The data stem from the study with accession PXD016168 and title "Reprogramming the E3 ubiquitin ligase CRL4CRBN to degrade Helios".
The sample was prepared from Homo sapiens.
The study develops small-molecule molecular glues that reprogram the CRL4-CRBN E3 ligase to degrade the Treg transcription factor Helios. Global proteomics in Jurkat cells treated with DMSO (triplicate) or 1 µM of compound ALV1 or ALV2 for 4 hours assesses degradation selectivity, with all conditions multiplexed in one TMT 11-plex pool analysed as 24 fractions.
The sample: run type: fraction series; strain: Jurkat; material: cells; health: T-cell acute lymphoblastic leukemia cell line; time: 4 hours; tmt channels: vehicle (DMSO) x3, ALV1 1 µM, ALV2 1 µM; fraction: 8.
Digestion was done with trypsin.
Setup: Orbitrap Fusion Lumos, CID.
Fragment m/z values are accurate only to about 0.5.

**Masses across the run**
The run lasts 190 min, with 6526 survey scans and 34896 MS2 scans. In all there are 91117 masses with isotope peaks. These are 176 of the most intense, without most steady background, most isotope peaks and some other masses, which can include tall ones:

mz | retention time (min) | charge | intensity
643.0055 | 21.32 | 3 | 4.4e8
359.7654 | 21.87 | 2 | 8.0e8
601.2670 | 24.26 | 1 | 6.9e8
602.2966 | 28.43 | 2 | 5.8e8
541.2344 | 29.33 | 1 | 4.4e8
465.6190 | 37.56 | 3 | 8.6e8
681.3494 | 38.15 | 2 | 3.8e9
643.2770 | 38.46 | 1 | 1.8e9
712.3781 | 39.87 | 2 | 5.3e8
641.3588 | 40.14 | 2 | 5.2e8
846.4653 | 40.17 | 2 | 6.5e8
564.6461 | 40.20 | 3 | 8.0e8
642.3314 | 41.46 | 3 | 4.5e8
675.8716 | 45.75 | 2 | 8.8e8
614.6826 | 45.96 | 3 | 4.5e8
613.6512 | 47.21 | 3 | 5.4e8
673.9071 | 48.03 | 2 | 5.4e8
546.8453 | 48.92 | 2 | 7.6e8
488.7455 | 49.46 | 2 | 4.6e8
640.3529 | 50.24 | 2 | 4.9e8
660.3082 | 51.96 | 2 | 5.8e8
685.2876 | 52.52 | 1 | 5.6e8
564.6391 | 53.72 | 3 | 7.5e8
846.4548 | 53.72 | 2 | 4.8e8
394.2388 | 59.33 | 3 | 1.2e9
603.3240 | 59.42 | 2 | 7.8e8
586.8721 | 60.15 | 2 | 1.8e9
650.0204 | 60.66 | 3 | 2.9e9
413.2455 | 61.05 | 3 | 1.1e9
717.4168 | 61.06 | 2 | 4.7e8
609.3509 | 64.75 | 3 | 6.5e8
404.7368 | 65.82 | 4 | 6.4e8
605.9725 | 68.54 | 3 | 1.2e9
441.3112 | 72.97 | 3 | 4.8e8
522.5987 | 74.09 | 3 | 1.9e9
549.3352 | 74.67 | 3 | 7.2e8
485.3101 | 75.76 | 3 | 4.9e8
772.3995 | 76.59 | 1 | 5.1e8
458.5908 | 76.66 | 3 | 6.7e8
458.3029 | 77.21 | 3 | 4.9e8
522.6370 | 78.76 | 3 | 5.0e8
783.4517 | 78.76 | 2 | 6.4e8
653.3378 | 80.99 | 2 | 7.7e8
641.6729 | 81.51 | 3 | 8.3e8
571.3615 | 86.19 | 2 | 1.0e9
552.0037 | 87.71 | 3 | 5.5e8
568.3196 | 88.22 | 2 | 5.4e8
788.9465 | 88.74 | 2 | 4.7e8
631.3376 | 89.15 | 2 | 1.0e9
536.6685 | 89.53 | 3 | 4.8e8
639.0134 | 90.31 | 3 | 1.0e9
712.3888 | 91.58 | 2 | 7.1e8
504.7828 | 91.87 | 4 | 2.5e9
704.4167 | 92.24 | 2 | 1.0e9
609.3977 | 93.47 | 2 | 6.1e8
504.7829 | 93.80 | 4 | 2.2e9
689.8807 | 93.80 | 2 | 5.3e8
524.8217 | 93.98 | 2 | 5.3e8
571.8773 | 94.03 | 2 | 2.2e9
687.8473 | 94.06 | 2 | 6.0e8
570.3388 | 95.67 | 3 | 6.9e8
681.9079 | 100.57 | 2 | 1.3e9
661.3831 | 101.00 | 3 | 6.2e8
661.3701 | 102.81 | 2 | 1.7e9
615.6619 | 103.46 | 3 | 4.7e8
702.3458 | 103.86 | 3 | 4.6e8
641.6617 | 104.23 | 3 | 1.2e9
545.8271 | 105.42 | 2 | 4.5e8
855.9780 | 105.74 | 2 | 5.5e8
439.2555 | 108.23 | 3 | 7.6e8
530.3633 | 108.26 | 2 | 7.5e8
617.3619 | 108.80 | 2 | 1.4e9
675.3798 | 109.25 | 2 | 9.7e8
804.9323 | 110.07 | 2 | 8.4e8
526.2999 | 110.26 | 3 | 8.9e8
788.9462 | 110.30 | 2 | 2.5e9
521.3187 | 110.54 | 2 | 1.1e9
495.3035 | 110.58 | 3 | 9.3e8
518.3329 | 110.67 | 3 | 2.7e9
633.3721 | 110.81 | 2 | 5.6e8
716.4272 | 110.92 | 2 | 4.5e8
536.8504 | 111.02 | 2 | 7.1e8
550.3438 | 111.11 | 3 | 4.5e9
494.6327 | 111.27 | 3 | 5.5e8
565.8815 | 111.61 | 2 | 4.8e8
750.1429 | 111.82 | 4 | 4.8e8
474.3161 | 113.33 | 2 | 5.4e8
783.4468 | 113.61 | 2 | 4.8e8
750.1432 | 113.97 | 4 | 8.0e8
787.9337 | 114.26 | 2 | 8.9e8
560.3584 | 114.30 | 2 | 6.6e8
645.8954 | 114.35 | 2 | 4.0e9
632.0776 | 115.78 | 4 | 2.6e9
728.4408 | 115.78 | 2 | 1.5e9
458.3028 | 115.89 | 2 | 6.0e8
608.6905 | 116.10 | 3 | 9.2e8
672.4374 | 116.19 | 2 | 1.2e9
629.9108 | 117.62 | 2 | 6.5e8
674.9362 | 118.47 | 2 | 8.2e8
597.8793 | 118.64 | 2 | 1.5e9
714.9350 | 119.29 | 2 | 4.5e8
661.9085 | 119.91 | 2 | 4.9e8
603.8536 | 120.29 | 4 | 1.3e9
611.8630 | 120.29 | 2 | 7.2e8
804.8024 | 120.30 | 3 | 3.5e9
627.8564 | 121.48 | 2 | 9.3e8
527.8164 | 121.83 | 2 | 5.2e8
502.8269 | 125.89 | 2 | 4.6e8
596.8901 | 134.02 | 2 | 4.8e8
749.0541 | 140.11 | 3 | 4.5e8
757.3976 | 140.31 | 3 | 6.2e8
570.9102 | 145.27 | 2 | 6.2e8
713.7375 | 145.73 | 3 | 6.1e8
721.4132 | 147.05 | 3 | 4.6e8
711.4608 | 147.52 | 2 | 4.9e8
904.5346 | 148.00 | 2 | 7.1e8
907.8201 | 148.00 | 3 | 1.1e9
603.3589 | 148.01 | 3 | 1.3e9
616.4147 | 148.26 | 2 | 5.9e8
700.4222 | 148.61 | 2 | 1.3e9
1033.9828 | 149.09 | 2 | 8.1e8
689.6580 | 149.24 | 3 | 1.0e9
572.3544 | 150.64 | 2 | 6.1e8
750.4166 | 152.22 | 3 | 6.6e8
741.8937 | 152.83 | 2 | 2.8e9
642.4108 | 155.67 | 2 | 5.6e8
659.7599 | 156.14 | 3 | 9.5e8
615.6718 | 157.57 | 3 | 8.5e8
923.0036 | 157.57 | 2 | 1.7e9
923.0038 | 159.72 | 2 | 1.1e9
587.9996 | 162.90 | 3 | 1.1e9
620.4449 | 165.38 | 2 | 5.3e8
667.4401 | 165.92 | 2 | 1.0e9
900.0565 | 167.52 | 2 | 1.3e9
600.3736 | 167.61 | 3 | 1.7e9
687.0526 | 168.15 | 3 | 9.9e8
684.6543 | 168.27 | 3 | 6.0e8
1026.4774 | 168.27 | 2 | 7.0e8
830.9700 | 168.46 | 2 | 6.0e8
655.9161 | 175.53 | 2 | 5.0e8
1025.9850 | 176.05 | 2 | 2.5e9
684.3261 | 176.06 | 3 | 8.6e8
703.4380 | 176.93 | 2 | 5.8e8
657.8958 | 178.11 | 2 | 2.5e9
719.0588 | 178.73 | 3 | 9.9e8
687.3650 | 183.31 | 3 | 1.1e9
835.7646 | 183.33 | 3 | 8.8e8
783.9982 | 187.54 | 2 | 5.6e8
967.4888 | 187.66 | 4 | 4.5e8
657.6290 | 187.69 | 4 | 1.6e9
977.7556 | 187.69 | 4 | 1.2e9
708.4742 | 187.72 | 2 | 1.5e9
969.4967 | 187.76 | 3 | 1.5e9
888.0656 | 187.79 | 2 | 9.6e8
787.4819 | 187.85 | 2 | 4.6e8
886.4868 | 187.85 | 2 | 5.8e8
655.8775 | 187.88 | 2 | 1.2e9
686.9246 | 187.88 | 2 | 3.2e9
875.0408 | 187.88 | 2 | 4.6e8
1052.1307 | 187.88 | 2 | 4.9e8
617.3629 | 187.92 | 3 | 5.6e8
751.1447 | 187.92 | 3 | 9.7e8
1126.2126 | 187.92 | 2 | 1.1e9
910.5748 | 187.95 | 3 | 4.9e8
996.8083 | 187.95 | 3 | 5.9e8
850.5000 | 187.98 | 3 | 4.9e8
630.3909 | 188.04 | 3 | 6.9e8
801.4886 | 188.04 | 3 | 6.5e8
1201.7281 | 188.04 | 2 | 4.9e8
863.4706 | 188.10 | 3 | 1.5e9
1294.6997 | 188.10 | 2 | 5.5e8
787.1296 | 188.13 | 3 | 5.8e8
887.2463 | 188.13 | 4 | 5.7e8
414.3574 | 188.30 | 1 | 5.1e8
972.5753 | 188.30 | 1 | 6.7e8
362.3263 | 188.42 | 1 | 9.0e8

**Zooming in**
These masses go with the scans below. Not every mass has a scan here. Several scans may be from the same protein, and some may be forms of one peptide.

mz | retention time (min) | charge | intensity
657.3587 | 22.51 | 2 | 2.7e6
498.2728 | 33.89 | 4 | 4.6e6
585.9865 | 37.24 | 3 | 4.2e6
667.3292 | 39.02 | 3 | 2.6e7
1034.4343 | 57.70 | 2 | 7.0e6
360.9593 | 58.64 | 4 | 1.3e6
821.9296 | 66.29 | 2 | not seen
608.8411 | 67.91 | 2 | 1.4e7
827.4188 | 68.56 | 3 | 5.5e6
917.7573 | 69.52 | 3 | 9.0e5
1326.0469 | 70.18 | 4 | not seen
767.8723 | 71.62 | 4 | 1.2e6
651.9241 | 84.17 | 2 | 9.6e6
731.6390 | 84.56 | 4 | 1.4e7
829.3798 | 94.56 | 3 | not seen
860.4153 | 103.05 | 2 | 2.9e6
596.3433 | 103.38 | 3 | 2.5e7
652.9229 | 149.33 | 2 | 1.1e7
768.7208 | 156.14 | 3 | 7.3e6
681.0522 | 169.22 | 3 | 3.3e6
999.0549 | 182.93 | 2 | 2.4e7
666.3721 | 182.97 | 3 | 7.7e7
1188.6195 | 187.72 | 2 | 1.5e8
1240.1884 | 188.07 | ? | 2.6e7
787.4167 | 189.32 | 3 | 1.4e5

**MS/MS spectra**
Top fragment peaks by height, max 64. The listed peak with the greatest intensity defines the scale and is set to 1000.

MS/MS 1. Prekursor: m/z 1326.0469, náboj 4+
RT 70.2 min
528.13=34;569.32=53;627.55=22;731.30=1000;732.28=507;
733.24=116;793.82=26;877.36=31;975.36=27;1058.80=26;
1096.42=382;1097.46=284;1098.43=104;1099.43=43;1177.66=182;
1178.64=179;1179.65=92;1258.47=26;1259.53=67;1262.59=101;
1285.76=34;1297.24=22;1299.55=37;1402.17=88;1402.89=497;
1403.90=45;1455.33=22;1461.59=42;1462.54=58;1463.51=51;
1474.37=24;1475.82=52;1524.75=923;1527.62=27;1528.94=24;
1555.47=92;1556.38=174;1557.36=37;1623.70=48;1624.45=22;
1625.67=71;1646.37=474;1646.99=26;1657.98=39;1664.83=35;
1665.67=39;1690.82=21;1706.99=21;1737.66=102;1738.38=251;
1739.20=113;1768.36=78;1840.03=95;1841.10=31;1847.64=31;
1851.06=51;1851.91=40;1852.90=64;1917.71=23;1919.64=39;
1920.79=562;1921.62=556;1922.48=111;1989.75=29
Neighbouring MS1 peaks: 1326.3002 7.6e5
Matches: no peptide assigned

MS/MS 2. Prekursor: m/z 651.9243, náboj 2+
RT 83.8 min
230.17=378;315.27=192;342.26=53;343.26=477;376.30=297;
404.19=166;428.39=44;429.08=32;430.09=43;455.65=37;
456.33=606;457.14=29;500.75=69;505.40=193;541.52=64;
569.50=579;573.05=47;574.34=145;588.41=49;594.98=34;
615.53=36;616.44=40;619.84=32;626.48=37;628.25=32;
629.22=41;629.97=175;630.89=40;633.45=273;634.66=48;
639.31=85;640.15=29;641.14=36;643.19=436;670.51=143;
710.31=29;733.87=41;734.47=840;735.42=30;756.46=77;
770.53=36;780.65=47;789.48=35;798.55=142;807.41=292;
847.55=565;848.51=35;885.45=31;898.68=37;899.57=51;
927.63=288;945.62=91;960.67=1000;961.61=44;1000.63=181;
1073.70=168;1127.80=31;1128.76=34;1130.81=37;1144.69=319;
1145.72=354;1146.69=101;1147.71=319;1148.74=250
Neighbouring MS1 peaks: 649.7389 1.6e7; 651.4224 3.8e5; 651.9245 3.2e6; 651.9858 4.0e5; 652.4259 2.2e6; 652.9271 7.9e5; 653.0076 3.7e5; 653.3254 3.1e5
Matches:
1. (tmt)-ILITQEK(tmt) - 99%
Source protein: WD repeat-containing protein 11 (WDR11, Q9BZH6)
Explained peaks: 315.27 [a1] | 343.26 [b1] | 376.30 [y1] | 428.39 [a2] | 456.33 [b2] | 457.14 [b2 isotope] | 505.40 [y2] | 541.52 [a3] | 569.50 [b3] | 616.44 [y3-NH3] | 633.45 [y3] | 643.19 [prec-H2O++] | 670.51 [b4] | 734.47 [y4] | 735.42 [y4 isotope] | 770.53 [a5] | 780.65 [b5-H2O] | 798.55 [b5] | 847.55 [y5] | 848.51 [y5 isotope] | 899.57 [a6] | 927.63 [b6] | 960.67 [y6] | 961.61 [y6 isotope]

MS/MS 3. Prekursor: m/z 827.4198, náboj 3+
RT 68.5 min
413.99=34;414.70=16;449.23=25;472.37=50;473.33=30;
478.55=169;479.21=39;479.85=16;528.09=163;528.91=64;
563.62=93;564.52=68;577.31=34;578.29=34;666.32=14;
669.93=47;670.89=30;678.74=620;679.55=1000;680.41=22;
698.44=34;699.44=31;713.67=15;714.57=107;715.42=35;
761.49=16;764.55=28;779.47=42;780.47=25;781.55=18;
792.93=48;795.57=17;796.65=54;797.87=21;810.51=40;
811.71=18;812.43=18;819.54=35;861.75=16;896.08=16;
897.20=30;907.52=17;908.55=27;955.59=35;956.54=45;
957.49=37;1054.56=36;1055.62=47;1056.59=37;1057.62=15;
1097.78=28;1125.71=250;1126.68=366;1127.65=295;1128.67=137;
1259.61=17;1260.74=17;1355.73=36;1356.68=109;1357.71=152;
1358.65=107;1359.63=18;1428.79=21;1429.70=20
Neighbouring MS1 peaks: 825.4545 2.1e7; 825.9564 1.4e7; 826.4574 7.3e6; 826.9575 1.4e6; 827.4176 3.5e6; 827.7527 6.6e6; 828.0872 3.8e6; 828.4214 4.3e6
Matches:
1. (tmt)-ELPEQEVAPPSGQQALQC(cam)NR - 90%
Source protein: Putative gamma-taxilin 2 (TXLNGY, Q9BZA5)
Explained peaks: 449.23 [y3] | 472.37 [b2] | 478.55 [b6++] | 528.09 [b7++] | 563.62 [b8++] | 577.31 [y4] | 678.74 [y12++] | 698.44 [b4] | 796.65 [b13++] | 955.59 [b6] | 956.54 [y17++] | 1054.56 [b7] | 1125.71 [b8] | 1355.73 [y12]

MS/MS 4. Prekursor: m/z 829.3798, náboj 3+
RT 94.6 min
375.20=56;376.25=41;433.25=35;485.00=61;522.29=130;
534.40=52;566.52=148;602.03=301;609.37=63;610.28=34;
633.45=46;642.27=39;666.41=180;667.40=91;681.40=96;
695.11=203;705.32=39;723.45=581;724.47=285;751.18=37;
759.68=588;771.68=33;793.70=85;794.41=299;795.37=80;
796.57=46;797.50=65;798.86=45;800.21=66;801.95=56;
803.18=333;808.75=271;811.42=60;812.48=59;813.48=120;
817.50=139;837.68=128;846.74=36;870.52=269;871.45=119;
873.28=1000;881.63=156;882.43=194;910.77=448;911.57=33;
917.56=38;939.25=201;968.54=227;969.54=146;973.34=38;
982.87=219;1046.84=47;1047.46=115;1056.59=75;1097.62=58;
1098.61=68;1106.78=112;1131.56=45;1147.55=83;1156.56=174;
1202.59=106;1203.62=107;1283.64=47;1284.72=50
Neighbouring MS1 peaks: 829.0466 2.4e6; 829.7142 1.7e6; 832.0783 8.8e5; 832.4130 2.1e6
Matches: no confident match

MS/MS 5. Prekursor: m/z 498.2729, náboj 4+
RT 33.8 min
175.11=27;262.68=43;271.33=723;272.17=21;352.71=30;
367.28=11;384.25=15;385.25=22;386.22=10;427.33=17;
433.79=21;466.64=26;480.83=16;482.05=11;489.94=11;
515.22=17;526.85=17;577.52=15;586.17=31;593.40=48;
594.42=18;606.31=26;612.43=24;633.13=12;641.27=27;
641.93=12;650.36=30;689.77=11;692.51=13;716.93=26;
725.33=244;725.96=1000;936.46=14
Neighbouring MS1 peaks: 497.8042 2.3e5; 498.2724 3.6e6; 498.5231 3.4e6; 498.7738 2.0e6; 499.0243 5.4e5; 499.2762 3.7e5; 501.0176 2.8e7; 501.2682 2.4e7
Matches:
1. (tmt)-ISYVQDENRDPIRR - 90%
Source protein: Inner centromere protein (INCENP, Q9NQS7)
Explained peaks: 175.11 [y1] | 271.33 [y4++] | 352.71 [y8+++] | 433.79 [y10+++] | 466.64 [y11+++] | 586.17 [y9++] | 593.40 [b3] | 594.42 [b3 isotope] | 725.33 [b10++]

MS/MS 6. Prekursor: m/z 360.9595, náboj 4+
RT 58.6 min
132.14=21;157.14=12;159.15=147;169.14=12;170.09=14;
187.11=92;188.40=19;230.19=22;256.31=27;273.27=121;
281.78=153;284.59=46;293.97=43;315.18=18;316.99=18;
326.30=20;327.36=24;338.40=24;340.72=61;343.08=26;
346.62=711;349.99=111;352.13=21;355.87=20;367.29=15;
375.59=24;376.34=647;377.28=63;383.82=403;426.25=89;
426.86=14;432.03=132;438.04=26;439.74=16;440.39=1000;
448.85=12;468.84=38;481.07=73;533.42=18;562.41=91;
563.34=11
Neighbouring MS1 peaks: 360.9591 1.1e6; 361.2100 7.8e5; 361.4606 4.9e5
Matches:
1. (tmt)-HFHDLWK(tmt) - 98%
Source protein: Kelch domain-containing protein 3 (KLHDC3, Q9BQ90)
Explained peaks: 159.15 [imm(W)] | 281.78 [y2++] | 326.30 [b3++] | 338.40 [y3++] | 376.34 [y1] | 377.28 [y1 isotope] | 383.82 [b4++] | 440.39 [b5++] | 562.41 [y2] | 563.34 [y2 isotope]

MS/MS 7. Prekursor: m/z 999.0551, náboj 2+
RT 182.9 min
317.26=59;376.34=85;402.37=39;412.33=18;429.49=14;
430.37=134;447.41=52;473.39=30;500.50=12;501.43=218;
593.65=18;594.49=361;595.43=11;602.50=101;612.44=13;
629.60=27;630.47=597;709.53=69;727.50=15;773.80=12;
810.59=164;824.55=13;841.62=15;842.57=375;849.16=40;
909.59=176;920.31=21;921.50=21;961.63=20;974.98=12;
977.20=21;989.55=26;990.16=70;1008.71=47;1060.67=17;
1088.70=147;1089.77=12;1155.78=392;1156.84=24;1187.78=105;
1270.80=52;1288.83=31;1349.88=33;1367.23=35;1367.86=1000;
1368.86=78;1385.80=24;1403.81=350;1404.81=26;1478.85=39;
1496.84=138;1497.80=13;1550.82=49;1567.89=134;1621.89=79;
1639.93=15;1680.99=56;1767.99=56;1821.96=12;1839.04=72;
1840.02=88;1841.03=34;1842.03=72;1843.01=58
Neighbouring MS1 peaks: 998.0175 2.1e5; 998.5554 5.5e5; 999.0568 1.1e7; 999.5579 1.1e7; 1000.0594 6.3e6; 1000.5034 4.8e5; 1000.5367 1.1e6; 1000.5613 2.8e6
Matches:
1. (tmt)-SLAEPDFVVTDFAK(tmt) - 99%
Source protein: Ubiquitin-like modifier-activating enzyme 1 (UBA1, P22314)
Explained peaks: 317.26 [b1] | 376.34 [y1] | 402.37 [a2] | 412.33 [b2-H2O] | 430.37 [b2] | 447.41 [y2] | 473.39 [a3] | 501.43 [b3] | 594.49 [y3] | 595.43 [y3 isotope] | 602.50 [a4] | 612.44 [b4-H2O] | 630.47 [b4] | 727.50 [b5] | 810.59 [y5] | 824.55 [b6-H2O] | 842.57 [b6] | 909.59 [y6] | 989.55 [b7] | 990.16 [prec-H2O++] | 1008.71 [y7] | 1088.70 [b8] | 1089.77 [b8 isotope] | 1155.78 [y8] | 1156.84 [y8 isotope] | 1187.78 [b9] | 1288.83 [b10] | 1349.88 [y10-H2O] | 1367.86 [y10] | 1368.86 [y10 isotope] | 1385.80 [b11-H2O] | 1403.81 [b11] | 1404.81 [b11 isotope] | 1478.85 [y11-H2O] | 1496.84 [y11] | 1497.80 [y11 isotope] | 1567.89 [y12] | 1621.89 [b13] | 1680.99 [y13]

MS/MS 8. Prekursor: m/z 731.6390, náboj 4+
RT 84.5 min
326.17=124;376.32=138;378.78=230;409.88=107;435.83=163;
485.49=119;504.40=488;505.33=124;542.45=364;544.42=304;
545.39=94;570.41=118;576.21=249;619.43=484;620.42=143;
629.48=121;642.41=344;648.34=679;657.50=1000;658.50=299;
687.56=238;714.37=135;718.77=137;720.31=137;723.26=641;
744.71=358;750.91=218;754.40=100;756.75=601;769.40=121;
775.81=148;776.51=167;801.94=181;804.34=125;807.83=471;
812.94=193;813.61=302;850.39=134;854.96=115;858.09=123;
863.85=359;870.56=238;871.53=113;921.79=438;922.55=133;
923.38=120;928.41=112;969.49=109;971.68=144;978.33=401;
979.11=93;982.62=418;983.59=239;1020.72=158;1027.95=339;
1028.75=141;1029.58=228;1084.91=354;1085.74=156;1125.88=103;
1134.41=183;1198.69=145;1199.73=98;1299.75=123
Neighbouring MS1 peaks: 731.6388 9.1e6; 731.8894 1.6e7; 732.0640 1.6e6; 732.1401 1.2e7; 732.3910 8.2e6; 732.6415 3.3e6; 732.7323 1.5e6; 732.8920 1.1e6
Matches:
1. (tmt)-ISNIPLDSETHNYQIVNHDQK(tmt) - 99%
Source protein: Kelch repeat and BTB domain-containing protein 7 (KBTBD7, Q8WVZ9)
Explained peaks: 376.32 [y1] | 378.78 [y4++] | 435.83 [y5++] | 485.49 [y6++] | 504.40 [y2] | 505.33 [y2 isotope] | 544.42 [b3] | 545.39 [b3 isotope] | 576.21 [y12+++] | 619.43 [y3] | 620.42 [y3 isotope] | 629.48 [a4] | 648.34 [y14+++] | 657.50 [b4] | 658.50 [b4 isotope] | 687.56 [y9++] | 744.71 [y10++] | 754.40 [b5] | 756.75 [y17+++] | 769.40 [b18+++] | 807.83 [b19+++] | 812.94 [y11++] | 863.85 [y12++] | 870.56 [y5] | 871.53 [y5 isotope] | 921.79 [b14++] | 971.68 [y14++] | 978.33 [b15++] | 982.62 [b7] | 983.59 [b7 isotope] | 1027.95 [b16++] | 1084.91 [b17++] | 1134.41 [y17++] | 1198.69 [b9] | 1199.73 [b9 isotope] | 1299.75 [b10]

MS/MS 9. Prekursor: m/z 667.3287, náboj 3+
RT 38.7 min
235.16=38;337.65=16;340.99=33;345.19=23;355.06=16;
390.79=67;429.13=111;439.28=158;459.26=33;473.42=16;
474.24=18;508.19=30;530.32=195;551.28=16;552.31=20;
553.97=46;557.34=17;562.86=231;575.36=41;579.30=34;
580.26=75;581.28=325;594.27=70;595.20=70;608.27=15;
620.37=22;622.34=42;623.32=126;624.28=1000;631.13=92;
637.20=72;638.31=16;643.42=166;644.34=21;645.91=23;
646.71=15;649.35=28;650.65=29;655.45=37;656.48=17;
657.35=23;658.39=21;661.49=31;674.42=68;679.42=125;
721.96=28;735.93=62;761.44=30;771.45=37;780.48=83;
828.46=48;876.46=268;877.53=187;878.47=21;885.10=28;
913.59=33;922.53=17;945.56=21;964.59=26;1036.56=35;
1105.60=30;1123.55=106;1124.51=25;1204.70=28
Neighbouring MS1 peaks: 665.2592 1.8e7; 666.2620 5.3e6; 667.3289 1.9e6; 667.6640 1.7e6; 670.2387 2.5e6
Matches:
1. (tmt)-DETVSDC(cam)SPHIANIGR - 99%
Source protein: F-actin-capping protein subunit beta (CAPZB, P47756)
Explained peaks: 390.79 [y7++] | 439.28 [y8++] | 459.26 [y4] | 474.24 [b2] | 530.32 [y5] | 562.86 [y10++] | 575.36 [b3] | 620.37 [y11++] | 643.42 [y6] | 644.34 [y6 isotope] | 674.42 [b4] | 679.42 [b10++] | 735.93 [b11++] | 761.44 [b5] | 771.45 [b12++] | 780.48 [y7] | 876.46 [b6] | 885.10 [b14++] | 913.59 [b15++] | 964.59 [y9] | 1036.56 [b7] | 1105.60 [b8-H2O] | 1123.55 [b8]

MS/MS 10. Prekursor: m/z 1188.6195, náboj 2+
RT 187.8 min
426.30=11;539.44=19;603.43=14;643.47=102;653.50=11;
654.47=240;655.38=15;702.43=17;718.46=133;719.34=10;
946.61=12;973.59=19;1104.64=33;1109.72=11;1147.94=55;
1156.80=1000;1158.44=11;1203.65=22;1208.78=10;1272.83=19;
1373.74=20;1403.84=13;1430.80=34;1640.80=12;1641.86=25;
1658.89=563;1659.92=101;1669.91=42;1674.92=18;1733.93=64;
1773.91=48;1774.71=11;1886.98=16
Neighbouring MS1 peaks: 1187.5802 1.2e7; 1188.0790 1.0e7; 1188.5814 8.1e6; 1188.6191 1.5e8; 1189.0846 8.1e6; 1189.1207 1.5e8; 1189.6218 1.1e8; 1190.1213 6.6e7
Matches:
1. (tmt)-M(ox)LLDPMGGIVMTNDGNAILR - 90%
Source protein: T-complex protein 1 subunit gamma (CCT3, P49368)
Explained peaks: 603.43 [b3] | 643.47 [y6] | 718.46 [b4] | 719.34 [b4 isotope] | 973.59 [y9] | 1104.64 [y10] | 1203.65 [y11] | 1272.83 [b10] | 1403.84 [b11] | 1430.80 [y14] | 1641.86 [y16-NH3] | 1658.89 [y16] | 1659.92 [y16 isotope] | 1733.93 [b14]

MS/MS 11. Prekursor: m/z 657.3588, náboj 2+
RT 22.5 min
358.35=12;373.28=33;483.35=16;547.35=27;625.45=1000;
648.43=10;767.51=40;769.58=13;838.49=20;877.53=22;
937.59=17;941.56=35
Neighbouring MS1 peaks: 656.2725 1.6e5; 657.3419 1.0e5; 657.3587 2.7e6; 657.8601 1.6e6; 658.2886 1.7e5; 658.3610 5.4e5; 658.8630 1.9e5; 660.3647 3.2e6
Matches:
1. (tmt)-M(ox)VAPPAEPTR - 90%
Source protein: LIM domain-binding protein 1 (LDB1, Q86U70) (or a close relative)
Explained peaks: 373.28 [y3] | 547.35 [b3] | 767.51 [y7] | 937.59 [y9] | 941.56 [b7]

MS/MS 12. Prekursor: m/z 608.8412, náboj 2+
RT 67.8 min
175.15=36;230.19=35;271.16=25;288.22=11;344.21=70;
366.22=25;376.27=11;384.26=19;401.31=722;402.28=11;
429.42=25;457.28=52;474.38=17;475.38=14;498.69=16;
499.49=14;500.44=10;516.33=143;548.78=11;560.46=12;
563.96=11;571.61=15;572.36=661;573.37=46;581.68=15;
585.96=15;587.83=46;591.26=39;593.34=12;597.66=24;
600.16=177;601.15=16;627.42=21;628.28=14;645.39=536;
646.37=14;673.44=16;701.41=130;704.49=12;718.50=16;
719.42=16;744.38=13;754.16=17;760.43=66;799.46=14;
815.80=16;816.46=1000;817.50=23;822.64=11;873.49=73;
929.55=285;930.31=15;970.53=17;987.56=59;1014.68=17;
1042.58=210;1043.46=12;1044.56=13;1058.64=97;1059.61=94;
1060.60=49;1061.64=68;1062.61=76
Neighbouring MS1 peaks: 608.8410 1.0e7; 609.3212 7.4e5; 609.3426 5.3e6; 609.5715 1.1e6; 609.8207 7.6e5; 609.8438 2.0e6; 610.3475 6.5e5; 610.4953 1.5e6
Matches:
1. (tmt)-NLDEDLIR - 98%
Source protein: Ubiquitin-like modifier-activating enzyme 1 (UBA1, P22314) (or a close relative)
Explained peaks: 175.15 [y1] | 271.16 [y2-NH3] | 344.21 [b1] | 401.31 [y3] | 402.28 [y3 isotope] | 429.42 [a2] | 457.28 [b2] | 516.33 [y4] | 572.36 [b3] | 573.37 [b3 isotope] | 600.16 [prec-H2O++] | 627.42 [y5-H2O] | 645.39 [y5] | 646.37 [y5 isotope] | 701.41 [b4] | 760.43 [y6] | 816.46 [b5] | 817.50 [b5 isotope] | 873.49 [y7] | 929.55 [b6] | 1042.58 [b7] | 1043.46 [b7 isotope]

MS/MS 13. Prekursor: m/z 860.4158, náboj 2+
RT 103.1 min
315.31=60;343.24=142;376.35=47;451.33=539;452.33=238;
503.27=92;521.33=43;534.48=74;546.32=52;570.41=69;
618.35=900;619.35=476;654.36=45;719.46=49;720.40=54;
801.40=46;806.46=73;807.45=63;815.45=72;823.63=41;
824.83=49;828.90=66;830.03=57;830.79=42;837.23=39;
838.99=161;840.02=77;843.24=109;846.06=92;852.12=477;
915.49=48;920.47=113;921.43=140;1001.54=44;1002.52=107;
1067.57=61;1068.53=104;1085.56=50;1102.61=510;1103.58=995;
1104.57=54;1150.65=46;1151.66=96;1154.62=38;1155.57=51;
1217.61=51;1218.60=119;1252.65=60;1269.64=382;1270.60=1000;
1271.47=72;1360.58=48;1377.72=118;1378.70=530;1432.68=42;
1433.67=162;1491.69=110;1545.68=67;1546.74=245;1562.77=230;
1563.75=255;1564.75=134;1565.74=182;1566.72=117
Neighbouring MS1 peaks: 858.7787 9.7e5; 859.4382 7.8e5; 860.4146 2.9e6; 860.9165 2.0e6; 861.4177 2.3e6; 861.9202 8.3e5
Matches:
1. (tmt)-IC(cam)DTSNFSDYIR - 99%
Source protein: Ubiquitin-like modifier-activating enzyme 1 (UBA1, P22314)
Explained peaks: 315.31 [a1] | 343.24 [b1] | 451.33 [y3] | 503.27 [b2] | 618.35 [b3] | 619.35 [b3 isotope] | 719.46 [b4] | 806.46 [b5] | 920.47 [b6] | 1001.54 [y8] | 1067.57 [b7] | 1085.56 [y9-NH3] | 1102.61 [y9] | 1154.62 [b8] | 1217.61 [y10] | 1252.65 [b9-NH3] | 1269.64 [b9] | 1360.58 [y11-NH3] | 1377.72 [y11] | 1432.68 [b10] | 1545.68 [b11]

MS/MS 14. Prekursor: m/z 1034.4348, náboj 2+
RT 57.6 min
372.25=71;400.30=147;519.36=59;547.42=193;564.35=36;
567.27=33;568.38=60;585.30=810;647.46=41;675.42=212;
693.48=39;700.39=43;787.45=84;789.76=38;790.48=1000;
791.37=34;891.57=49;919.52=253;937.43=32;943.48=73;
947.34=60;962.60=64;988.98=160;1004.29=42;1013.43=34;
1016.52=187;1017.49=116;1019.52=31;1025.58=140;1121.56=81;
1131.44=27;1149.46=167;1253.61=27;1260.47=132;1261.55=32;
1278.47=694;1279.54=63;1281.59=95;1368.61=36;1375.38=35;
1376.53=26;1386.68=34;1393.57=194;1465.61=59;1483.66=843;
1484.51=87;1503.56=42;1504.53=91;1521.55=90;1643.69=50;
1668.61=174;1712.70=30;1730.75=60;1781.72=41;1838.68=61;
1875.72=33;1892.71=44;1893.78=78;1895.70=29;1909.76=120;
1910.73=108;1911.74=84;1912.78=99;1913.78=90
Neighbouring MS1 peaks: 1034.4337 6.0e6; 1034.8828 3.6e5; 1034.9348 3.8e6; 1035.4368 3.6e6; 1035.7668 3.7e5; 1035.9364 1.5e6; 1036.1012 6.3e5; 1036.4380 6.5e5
Matches:
1. (tmt)-GLFQDEDSC(cam)SDC(cam)SYR - 99%
Source protein: SHC SH2 domain-binding protein 1 (SHCBP1, Q8NEM2)
Explained peaks: 372.25 [a2] | 400.30 [b2] | 519.36 [a3] | 547.42 [b3] | 567.27 [y4-H2O] | 568.38 [y4-NH3] | 585.30 [y4] | 647.46 [a4] | 675.42 [b4] | 700.39 [y5] | 787.45 [y6] | 790.48 [b5] | 791.37 [b5 isotope] | 919.52 [b6] | 947.34 [y7] | 1016.52 [b7-H2O] | 1025.58 [prec-H2O++] | 1121.56 [b8] | 1131.44 [y9-H2O] | 1149.46 [y9] | 1253.61 [a9] | 1260.47 [y10-H2O] | 1278.47 [y10] | 1279.54 [y10 isotope] | 1281.59 [b9] | 1368.61 [b10] | 1393.57 [y11] | 1465.61 [b11-H2O] | 1483.66 [b11] | 1484.51 [b11 isotope] | 1503.56 [y12-H2O] | 1504.53 [y12-NH3] | 1521.55 [y12] | 1643.69 [b12] | 1668.61 [y13] | 1712.70 [b13-H2O] | 1730.75 [b13] | 1781.72 [y14] | 1875.72 [b14-H2O] | 1893.78 [b14]

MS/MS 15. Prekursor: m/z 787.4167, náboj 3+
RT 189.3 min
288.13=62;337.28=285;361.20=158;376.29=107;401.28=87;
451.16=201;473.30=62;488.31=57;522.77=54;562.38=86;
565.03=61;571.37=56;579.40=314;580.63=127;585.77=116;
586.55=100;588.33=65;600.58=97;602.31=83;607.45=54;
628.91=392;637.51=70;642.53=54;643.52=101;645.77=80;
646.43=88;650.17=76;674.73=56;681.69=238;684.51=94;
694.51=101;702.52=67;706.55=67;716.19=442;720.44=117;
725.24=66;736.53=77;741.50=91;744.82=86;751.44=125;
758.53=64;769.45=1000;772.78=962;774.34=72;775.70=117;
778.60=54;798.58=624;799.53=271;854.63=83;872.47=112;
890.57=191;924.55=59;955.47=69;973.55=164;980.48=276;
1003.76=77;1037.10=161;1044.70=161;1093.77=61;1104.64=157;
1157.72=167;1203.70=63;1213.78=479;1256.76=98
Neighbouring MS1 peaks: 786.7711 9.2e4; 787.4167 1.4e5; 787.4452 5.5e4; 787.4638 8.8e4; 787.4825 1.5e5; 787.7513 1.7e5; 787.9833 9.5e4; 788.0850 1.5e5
Against scan 10, this peptide measures about 16.00 Da lighter. Recurring here: that scan's y6, y9, y10 and y11. Shifted by that mass: scan 10's b4 to 702.52, b10 to 1256.76.
Matches:
1. (tmt)-MLLDPMGGIVMTNDGNAILR - 99%
Source protein: T-complex protein 1 subunit gamma (CCT3, P49368)
Explained peaks: 288.13 [y2] | 361.20 [b1] | 401.28 [y3] | 579.40 [b9++] | 602.31 [y11++] | 628.91 [b10++] | 643.52 [y6] | 684.51 [b4-H2O] | 694.51 [b11++] | 702.52 [b4] | 716.19 [y14++] | 741.50 [y7-NH3] | 744.82 [b12++] | 758.53 [y7] | 872.47 [y8] | 955.47 [y9-H2O] | 973.55 [y9] | 980.48 [b17++] | 1037.10 [b18++] | 1044.70 [b8] | 1093.77 [b19++] | 1104.64 [y10] | 1157.72 [b9] | 1203.70 [y11] | 1256.76 [b10]

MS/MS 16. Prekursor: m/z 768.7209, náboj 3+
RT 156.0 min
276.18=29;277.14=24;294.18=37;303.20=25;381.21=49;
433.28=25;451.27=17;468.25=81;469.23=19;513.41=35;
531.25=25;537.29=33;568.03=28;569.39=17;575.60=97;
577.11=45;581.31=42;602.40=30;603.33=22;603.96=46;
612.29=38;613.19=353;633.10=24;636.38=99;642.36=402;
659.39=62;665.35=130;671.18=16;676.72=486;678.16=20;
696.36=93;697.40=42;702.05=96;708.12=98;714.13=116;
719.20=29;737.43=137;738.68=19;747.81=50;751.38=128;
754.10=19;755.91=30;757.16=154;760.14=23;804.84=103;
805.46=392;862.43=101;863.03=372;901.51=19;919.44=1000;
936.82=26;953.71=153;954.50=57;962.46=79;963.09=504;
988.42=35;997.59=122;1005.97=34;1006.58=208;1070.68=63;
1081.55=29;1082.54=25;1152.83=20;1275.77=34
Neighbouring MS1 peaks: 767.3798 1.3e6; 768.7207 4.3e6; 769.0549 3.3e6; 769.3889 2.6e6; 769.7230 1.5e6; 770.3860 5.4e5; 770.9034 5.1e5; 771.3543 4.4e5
Matches:
1. (tmt)-AVTLHDQGTAQWADLSSQF - 99%
Source protein: Ubiquitin-like modifier-activating enzyme 1 (UBA1, P22314)
Explained peaks: 276.18 [y2-H2O] | 294.18 [y2] | 381.21 [y3] | 468.25 [y4] | 469.23 [y4 isotope] | 581.31 [y5] | 612.29 [b10++] | 676.72 [b11++] | 696.36 [y6] | 697.40 [y6 isotope] | 751.38 [b5] | 804.84 [b13++] | 862.43 [b14++] | 919.44 [b15++] | 962.46 [b16++] | 1005.97 [b17++] | 1081.55 [y9] | 1082.54 [y9 isotope]

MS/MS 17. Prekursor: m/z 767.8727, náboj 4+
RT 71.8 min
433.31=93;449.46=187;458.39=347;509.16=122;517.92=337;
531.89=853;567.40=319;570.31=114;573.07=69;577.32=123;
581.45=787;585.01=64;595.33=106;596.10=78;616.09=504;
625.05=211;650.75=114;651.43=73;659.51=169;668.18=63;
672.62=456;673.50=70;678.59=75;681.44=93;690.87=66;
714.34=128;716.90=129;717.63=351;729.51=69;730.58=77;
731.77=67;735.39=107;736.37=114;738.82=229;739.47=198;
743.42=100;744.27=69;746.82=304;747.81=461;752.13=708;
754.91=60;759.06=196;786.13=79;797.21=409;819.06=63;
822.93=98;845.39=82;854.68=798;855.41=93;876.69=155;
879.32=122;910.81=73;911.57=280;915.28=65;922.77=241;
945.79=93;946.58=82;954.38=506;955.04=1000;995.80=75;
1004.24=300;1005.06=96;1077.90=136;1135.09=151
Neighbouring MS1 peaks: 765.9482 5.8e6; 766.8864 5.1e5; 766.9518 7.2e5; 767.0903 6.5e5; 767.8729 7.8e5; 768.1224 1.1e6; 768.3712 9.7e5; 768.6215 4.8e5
Matches:
1. (tmt)-EAFHSNFVSLDC(cam)DQGSM(ox)VTQHGK(tmt) - 99%
Source protein: LIM domain-binding protein 1 (LDB1, Q86U70)
Explained peaks: 433.31 [y2] | 458.39 [b6++] | 531.89 [b7++ or y12+++] | 570.31 [y3] | 577.32 [b3] | 581.45 [b8++] | 595.33 [y9++] | 625.05 [b9++] | 659.51 [y10++] | 681.44 [b10++ or y4-NH3] | 714.34 [b4] | 716.90 [y11++] | 738.82 [b11++] | 797.21 [y12++] | 819.06 [b12++] | 854.68 [y13++] | 876.69 [b13++] | 910.81 [y14++] | 915.28 [b6] | 954.38 [y15++]

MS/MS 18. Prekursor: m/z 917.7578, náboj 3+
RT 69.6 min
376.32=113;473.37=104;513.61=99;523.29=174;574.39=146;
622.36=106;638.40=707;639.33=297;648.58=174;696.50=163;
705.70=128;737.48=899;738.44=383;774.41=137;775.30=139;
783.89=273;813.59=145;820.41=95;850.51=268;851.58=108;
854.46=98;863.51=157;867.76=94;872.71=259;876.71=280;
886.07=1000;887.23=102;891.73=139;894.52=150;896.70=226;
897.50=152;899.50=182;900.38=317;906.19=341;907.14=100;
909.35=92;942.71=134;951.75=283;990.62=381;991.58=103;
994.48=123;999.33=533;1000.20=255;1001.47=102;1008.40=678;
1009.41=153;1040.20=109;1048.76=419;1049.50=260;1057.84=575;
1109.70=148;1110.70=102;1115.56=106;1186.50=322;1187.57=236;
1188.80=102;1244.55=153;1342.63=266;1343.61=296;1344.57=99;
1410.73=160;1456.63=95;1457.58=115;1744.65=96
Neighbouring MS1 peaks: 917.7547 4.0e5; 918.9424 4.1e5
Matches:
1. HTQENC(cam)ETWGVNGETGTLVDM(ox)K(tmt) - 99%
Source protein: T-complex protein 1 subunit gamma (CCT3, P49368)
Explained peaks: 376.32 [y1] | 523.29 [y2] | 622.36 [b10++] | 638.40 [y3] | 639.33 [y3 isotope] | 648.58 [y10++] | 696.50 [y11-H2O++] | 705.70 [y11++] | 737.48 [y4] | 738.44 [y4 isotope] | 774.41 [y13-H2O++] | 783.89 [y13++] | 850.51 [y5] | 851.58 [y5 isotope] | 863.51 [b15-H2O++] | 872.71 [b15++] | 876.71 [y14++] | 899.50 [b7] | 900.38 [b16++] | 951.75 [b17++ or y6] | 990.62 [y7-H2O] | 1008.40 [b18++] | 1048.76 [b19-H2O++] | 1057.84 [b19++] | 1109.70 [y8] | 1110.70 [y8 isotope] | 1186.50 [b9] | 1187.57 [b9 isotope] | 1342.63 [b11] | 1456.63 [b12]

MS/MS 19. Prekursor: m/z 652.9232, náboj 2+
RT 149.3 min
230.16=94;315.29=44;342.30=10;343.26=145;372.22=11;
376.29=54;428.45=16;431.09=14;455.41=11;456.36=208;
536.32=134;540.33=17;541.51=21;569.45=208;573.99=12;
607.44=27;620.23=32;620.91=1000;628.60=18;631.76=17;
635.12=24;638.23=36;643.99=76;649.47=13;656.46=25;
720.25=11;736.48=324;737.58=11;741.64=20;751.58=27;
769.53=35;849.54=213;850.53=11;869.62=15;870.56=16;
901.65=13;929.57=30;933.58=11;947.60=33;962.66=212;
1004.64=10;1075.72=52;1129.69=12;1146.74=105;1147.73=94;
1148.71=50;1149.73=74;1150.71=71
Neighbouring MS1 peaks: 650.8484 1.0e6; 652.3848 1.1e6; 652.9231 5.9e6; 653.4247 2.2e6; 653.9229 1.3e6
Matches:
1. (tmt)-LLISLC(cam)K(tmt) - 60%
2. (tmt)-LIISLC(cam)K(tmt) - 40%
Source protein: Golgi-specific brefeldin A-resistance guanine nucleotide exchange factor 1 (GBF1, Q92538) (or a close relative)
Explained peaks, taking the likeliest candidate: 315.29 [a1] | 343.26 [b1] | 376.29 [y1] | 456.36 [b2] | 536.32 [y2] | 541.51 [a3] | 569.45 [b3] | 643.99 [prec-H2O++] | 656.46 [b4] | 736.48 [y4] | 737.58 [y4 isotope] | 741.64 [a5] | 751.58 [b5-H2O] | 769.53 [b5] | 849.54 [y5] | 850.53 [y5 isotope] | 929.57 [b6] | 962.66 [y6]

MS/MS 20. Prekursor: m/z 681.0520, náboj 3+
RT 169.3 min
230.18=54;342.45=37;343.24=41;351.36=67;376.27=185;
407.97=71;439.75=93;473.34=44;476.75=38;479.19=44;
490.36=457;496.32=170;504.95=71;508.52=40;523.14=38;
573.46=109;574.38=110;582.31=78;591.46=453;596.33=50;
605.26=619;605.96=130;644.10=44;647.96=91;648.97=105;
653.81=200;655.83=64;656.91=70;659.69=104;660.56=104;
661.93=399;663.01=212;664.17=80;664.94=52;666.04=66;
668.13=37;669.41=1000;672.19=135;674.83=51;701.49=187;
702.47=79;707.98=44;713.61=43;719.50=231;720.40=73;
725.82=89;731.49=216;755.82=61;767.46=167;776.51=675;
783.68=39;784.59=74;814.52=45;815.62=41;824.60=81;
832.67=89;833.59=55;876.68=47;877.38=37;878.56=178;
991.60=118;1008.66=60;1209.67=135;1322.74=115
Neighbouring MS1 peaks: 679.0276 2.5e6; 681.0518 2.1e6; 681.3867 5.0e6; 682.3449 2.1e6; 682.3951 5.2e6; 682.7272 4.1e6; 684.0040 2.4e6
Matches:
1. (tmt)-LTSTVM(ox)LW(diox)LQTNK(tmt) - 90%
Source protein: F-actin-capping protein subunit beta (CAPZB, P47756)
Explained peaks: 343.24 [b1] | 376.27 [y1] | 439.75 [b6++] | 473.34 [y2-NH3] | 490.36 [y2] | 496.32 [b7++] | 573.46 [y7-H2O++ or y3-H2O] | 574.38 [y3-NH3] | 582.31 [y7++] | 591.46 [y3] | 596.33 [b8-H2O++] | 605.26 [b8++] | 655.83 [y8++] | 661.93 [b9++] | 701.49 [y4-H2O] | 719.50 [y4] | 720.40 [y4 isotope] | 725.82 [b10++] | 731.49 [b5] | 767.46 [b11-H2O++] | 776.51 [b11++] | 814.52 [y5-H2O] | 824.60 [b12-H2O++] | 832.67 [y5] | 878.56 [b6] | 991.60 [b7] | 1209.67 [b8] | 1322.74 [b9]

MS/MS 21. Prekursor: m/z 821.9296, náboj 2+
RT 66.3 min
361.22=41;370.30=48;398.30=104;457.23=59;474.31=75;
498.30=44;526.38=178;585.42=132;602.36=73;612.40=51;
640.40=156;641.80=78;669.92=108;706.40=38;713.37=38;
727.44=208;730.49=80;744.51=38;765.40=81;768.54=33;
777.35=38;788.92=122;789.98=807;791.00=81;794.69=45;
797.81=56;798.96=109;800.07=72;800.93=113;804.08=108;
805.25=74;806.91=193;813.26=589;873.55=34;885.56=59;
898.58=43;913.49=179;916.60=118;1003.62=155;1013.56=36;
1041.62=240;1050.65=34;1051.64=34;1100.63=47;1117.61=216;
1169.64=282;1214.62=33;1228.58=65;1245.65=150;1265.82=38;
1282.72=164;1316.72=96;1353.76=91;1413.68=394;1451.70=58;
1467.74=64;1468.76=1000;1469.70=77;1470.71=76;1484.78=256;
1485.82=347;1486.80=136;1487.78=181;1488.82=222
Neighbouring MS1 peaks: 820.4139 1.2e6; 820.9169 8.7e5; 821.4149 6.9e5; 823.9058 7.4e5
Matches:
1. (tmt)-PAQNSWQQLADR - 99%
Source protein: Kelch repeat and BTB domain-containing protein 7 (KBTBD7, Q8WVZ9) (or a close relative)
Explained peaks: 361.22 [y3] | 370.30 [a2] | 398.30 [b2] | 457.23 [y4-NH3] | 474.31 [y4] | 498.30 [a3] | 526.38 [b3] | 585.42 [y5-NH3] | 602.36 [y5] | 612.40 [a4] | 640.40 [b4] | 713.37 [y6-NH3] | 727.44 [b5] | 730.49 [y6] | 813.26 [prec-H2O++] | 885.56 [a6] | 898.58 [y7-H2O] | 913.49 [b6] | 916.60 [y7] | 1003.62 [y8] | 1013.56 [a7] | 1041.62 [b7] | 1100.63 [y9-NH3] | 1117.61 [y9] | 1169.64 [b8] | 1228.58 [y10-NH3] | 1245.65 [y10] | 1265.82 [b9-NH3] | 1282.72 [b9] | 1316.72 [y11] | 1353.76 [b10] | 1451.70 [b11-NH3] | 1468.76 [b11] | 1469.70 [b11 isotope]

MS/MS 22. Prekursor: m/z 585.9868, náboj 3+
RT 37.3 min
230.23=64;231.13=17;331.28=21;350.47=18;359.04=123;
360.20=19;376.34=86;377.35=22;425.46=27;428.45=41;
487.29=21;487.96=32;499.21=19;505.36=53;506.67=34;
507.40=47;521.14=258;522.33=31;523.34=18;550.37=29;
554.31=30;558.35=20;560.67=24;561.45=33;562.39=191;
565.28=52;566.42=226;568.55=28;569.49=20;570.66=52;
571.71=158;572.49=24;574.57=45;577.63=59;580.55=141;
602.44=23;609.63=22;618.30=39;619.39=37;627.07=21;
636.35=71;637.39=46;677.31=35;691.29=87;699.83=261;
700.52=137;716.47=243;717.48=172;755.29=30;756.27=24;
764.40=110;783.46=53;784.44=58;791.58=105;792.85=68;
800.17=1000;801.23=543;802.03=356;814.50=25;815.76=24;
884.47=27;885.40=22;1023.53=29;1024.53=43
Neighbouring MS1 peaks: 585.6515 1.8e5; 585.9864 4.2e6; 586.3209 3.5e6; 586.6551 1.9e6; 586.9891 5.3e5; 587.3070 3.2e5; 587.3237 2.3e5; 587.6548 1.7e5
Matches:
1. (tmt)-EYNFTRPNEK(tmt) - 99%
Source protein: BTB/POZ domain-containing protein KCTD20 (KCTD20, Q7Z5Y7)
Explained peaks: 331.28 [a1] | 359.04 [y4++] | 376.34 [y1] | 377.35 [y1 isotope] | 505.36 [y2] | 521.14 [b6++] | 636.35 [b3] | 691.29 [b9++] | 699.83 [y9++] | 716.47 [y4] | 783.46 [b4] | 884.47 [b5] | 1023.53 [b6-NH3]

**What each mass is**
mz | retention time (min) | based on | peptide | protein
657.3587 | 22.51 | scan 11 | (tmt)-M(ox)VAPPAEPTR | LDB1 (or a close relative)
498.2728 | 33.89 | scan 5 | (tmt)-ISYVQDENRDPIRR | INCENP
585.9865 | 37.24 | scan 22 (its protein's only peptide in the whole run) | (tmt)-EYNFTRPNEK(tmt) | KCTD20 (rests on one peptide)
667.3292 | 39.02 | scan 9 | (tmt)-DETVSDC(cam)SPHIANIGR | CAPZB
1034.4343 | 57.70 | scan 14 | (tmt)-GLFQDEDSC(cam)SDC(cam)SYR | SHCBP1
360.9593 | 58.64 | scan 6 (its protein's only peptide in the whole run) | (tmt)-HFHDLWK(tmt) | KLHDC3 (rests on one peptide)
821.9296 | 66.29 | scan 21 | (tmt)-PAQNSWQQLADR | KBTBD7 (or a close relative)
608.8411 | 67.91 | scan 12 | (tmt)-NLDEDLIR | UBA1 (or a close relative)
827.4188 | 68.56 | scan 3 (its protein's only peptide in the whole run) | (tmt)-ELPEQEVAPPSGQQALQC(cam)NR | TXLNGY (rests on one peptide)
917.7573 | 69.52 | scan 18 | HTQENC(cam)ETWGVNGETGTLVDM(ox)K(tmt) | CCT3
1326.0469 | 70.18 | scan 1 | unknown | -
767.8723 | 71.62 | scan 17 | (tmt)-EAFHSNFVSLDC(cam)DQGSM(ox)VTQHGK(tmt) | LDB1
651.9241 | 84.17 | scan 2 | (tmt)-ILITQEK(tmt) | WDR11
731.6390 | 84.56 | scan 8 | (tmt)-ISNIPLDSETHNYQIVNHDQK(tmt) | KBTBD7
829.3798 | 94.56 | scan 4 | unknown | -
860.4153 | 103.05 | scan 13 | (tmt)-IC(cam)DTSNFSDYIR | UBA1
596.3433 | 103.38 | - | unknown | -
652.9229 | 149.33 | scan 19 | (tmt)-LLISLC(cam)K(tmt) (I or L uncertain) | GBF1 (or a close relative)
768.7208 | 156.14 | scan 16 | (tmt)-AVTLHDQGTAQWADLSSQF | UBA1
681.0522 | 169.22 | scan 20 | (tmt)-LTSTVM(ox)LW(diox)LQTNK(tmt) | CAPZB
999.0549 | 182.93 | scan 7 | (tmt)-SLAEPDFVVTDFAK(tmt) | UBA1
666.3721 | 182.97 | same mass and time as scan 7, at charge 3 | (tmt)-SLAEPDFVVTDFAK(tmt) | UBA1
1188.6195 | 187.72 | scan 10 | (tmt)-M(ox)LLDPMGGIVMTNDGNAILR | CCT3
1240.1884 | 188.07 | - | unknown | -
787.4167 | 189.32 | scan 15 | (tmt)-MLLDPMGGIVMTNDGNAILR | CCT3

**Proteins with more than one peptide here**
- Scans 7, 12, 13 and 16: 4 peptides of Ubiquitin-like modifier-activating enzyme 1 (UBA1, P22314). These scans cover residues 98-116, 277-288, 309-322 and 377-384 of its 1058 residues. 1 of the peptides could also come from a close relative.
- Scans 8 and 21: 2 peptides of Kelch repeat and BTB domain-containing protein 7 (KBTBD7, Q8WVZ9). These scans cover residues 410-421 and 547-567 of its 684 residues. 1 of the peptides could also come from a close relative.
- Scans 9 and 20: 2 peptides of F-actin-capping protein subunit beta (CAPZB, P47756). These scans cover residues 169-181 and 200-215 of its 272 residues.
- Scans 10, 15 and 18: 2 peptides of T-complex protein 1 subunit gamma (CCT3, P49368). These scans cover residues 49-68 and 470-491 of its 545 residues.
- Scans 11 and 17: 2 peptides of LIM domain-binding protein 1 (LDB1, Q86U70). These scans cover residues 148-170 and 281-290 of its 411 residues. 1 of the peptides could also come from a close relative.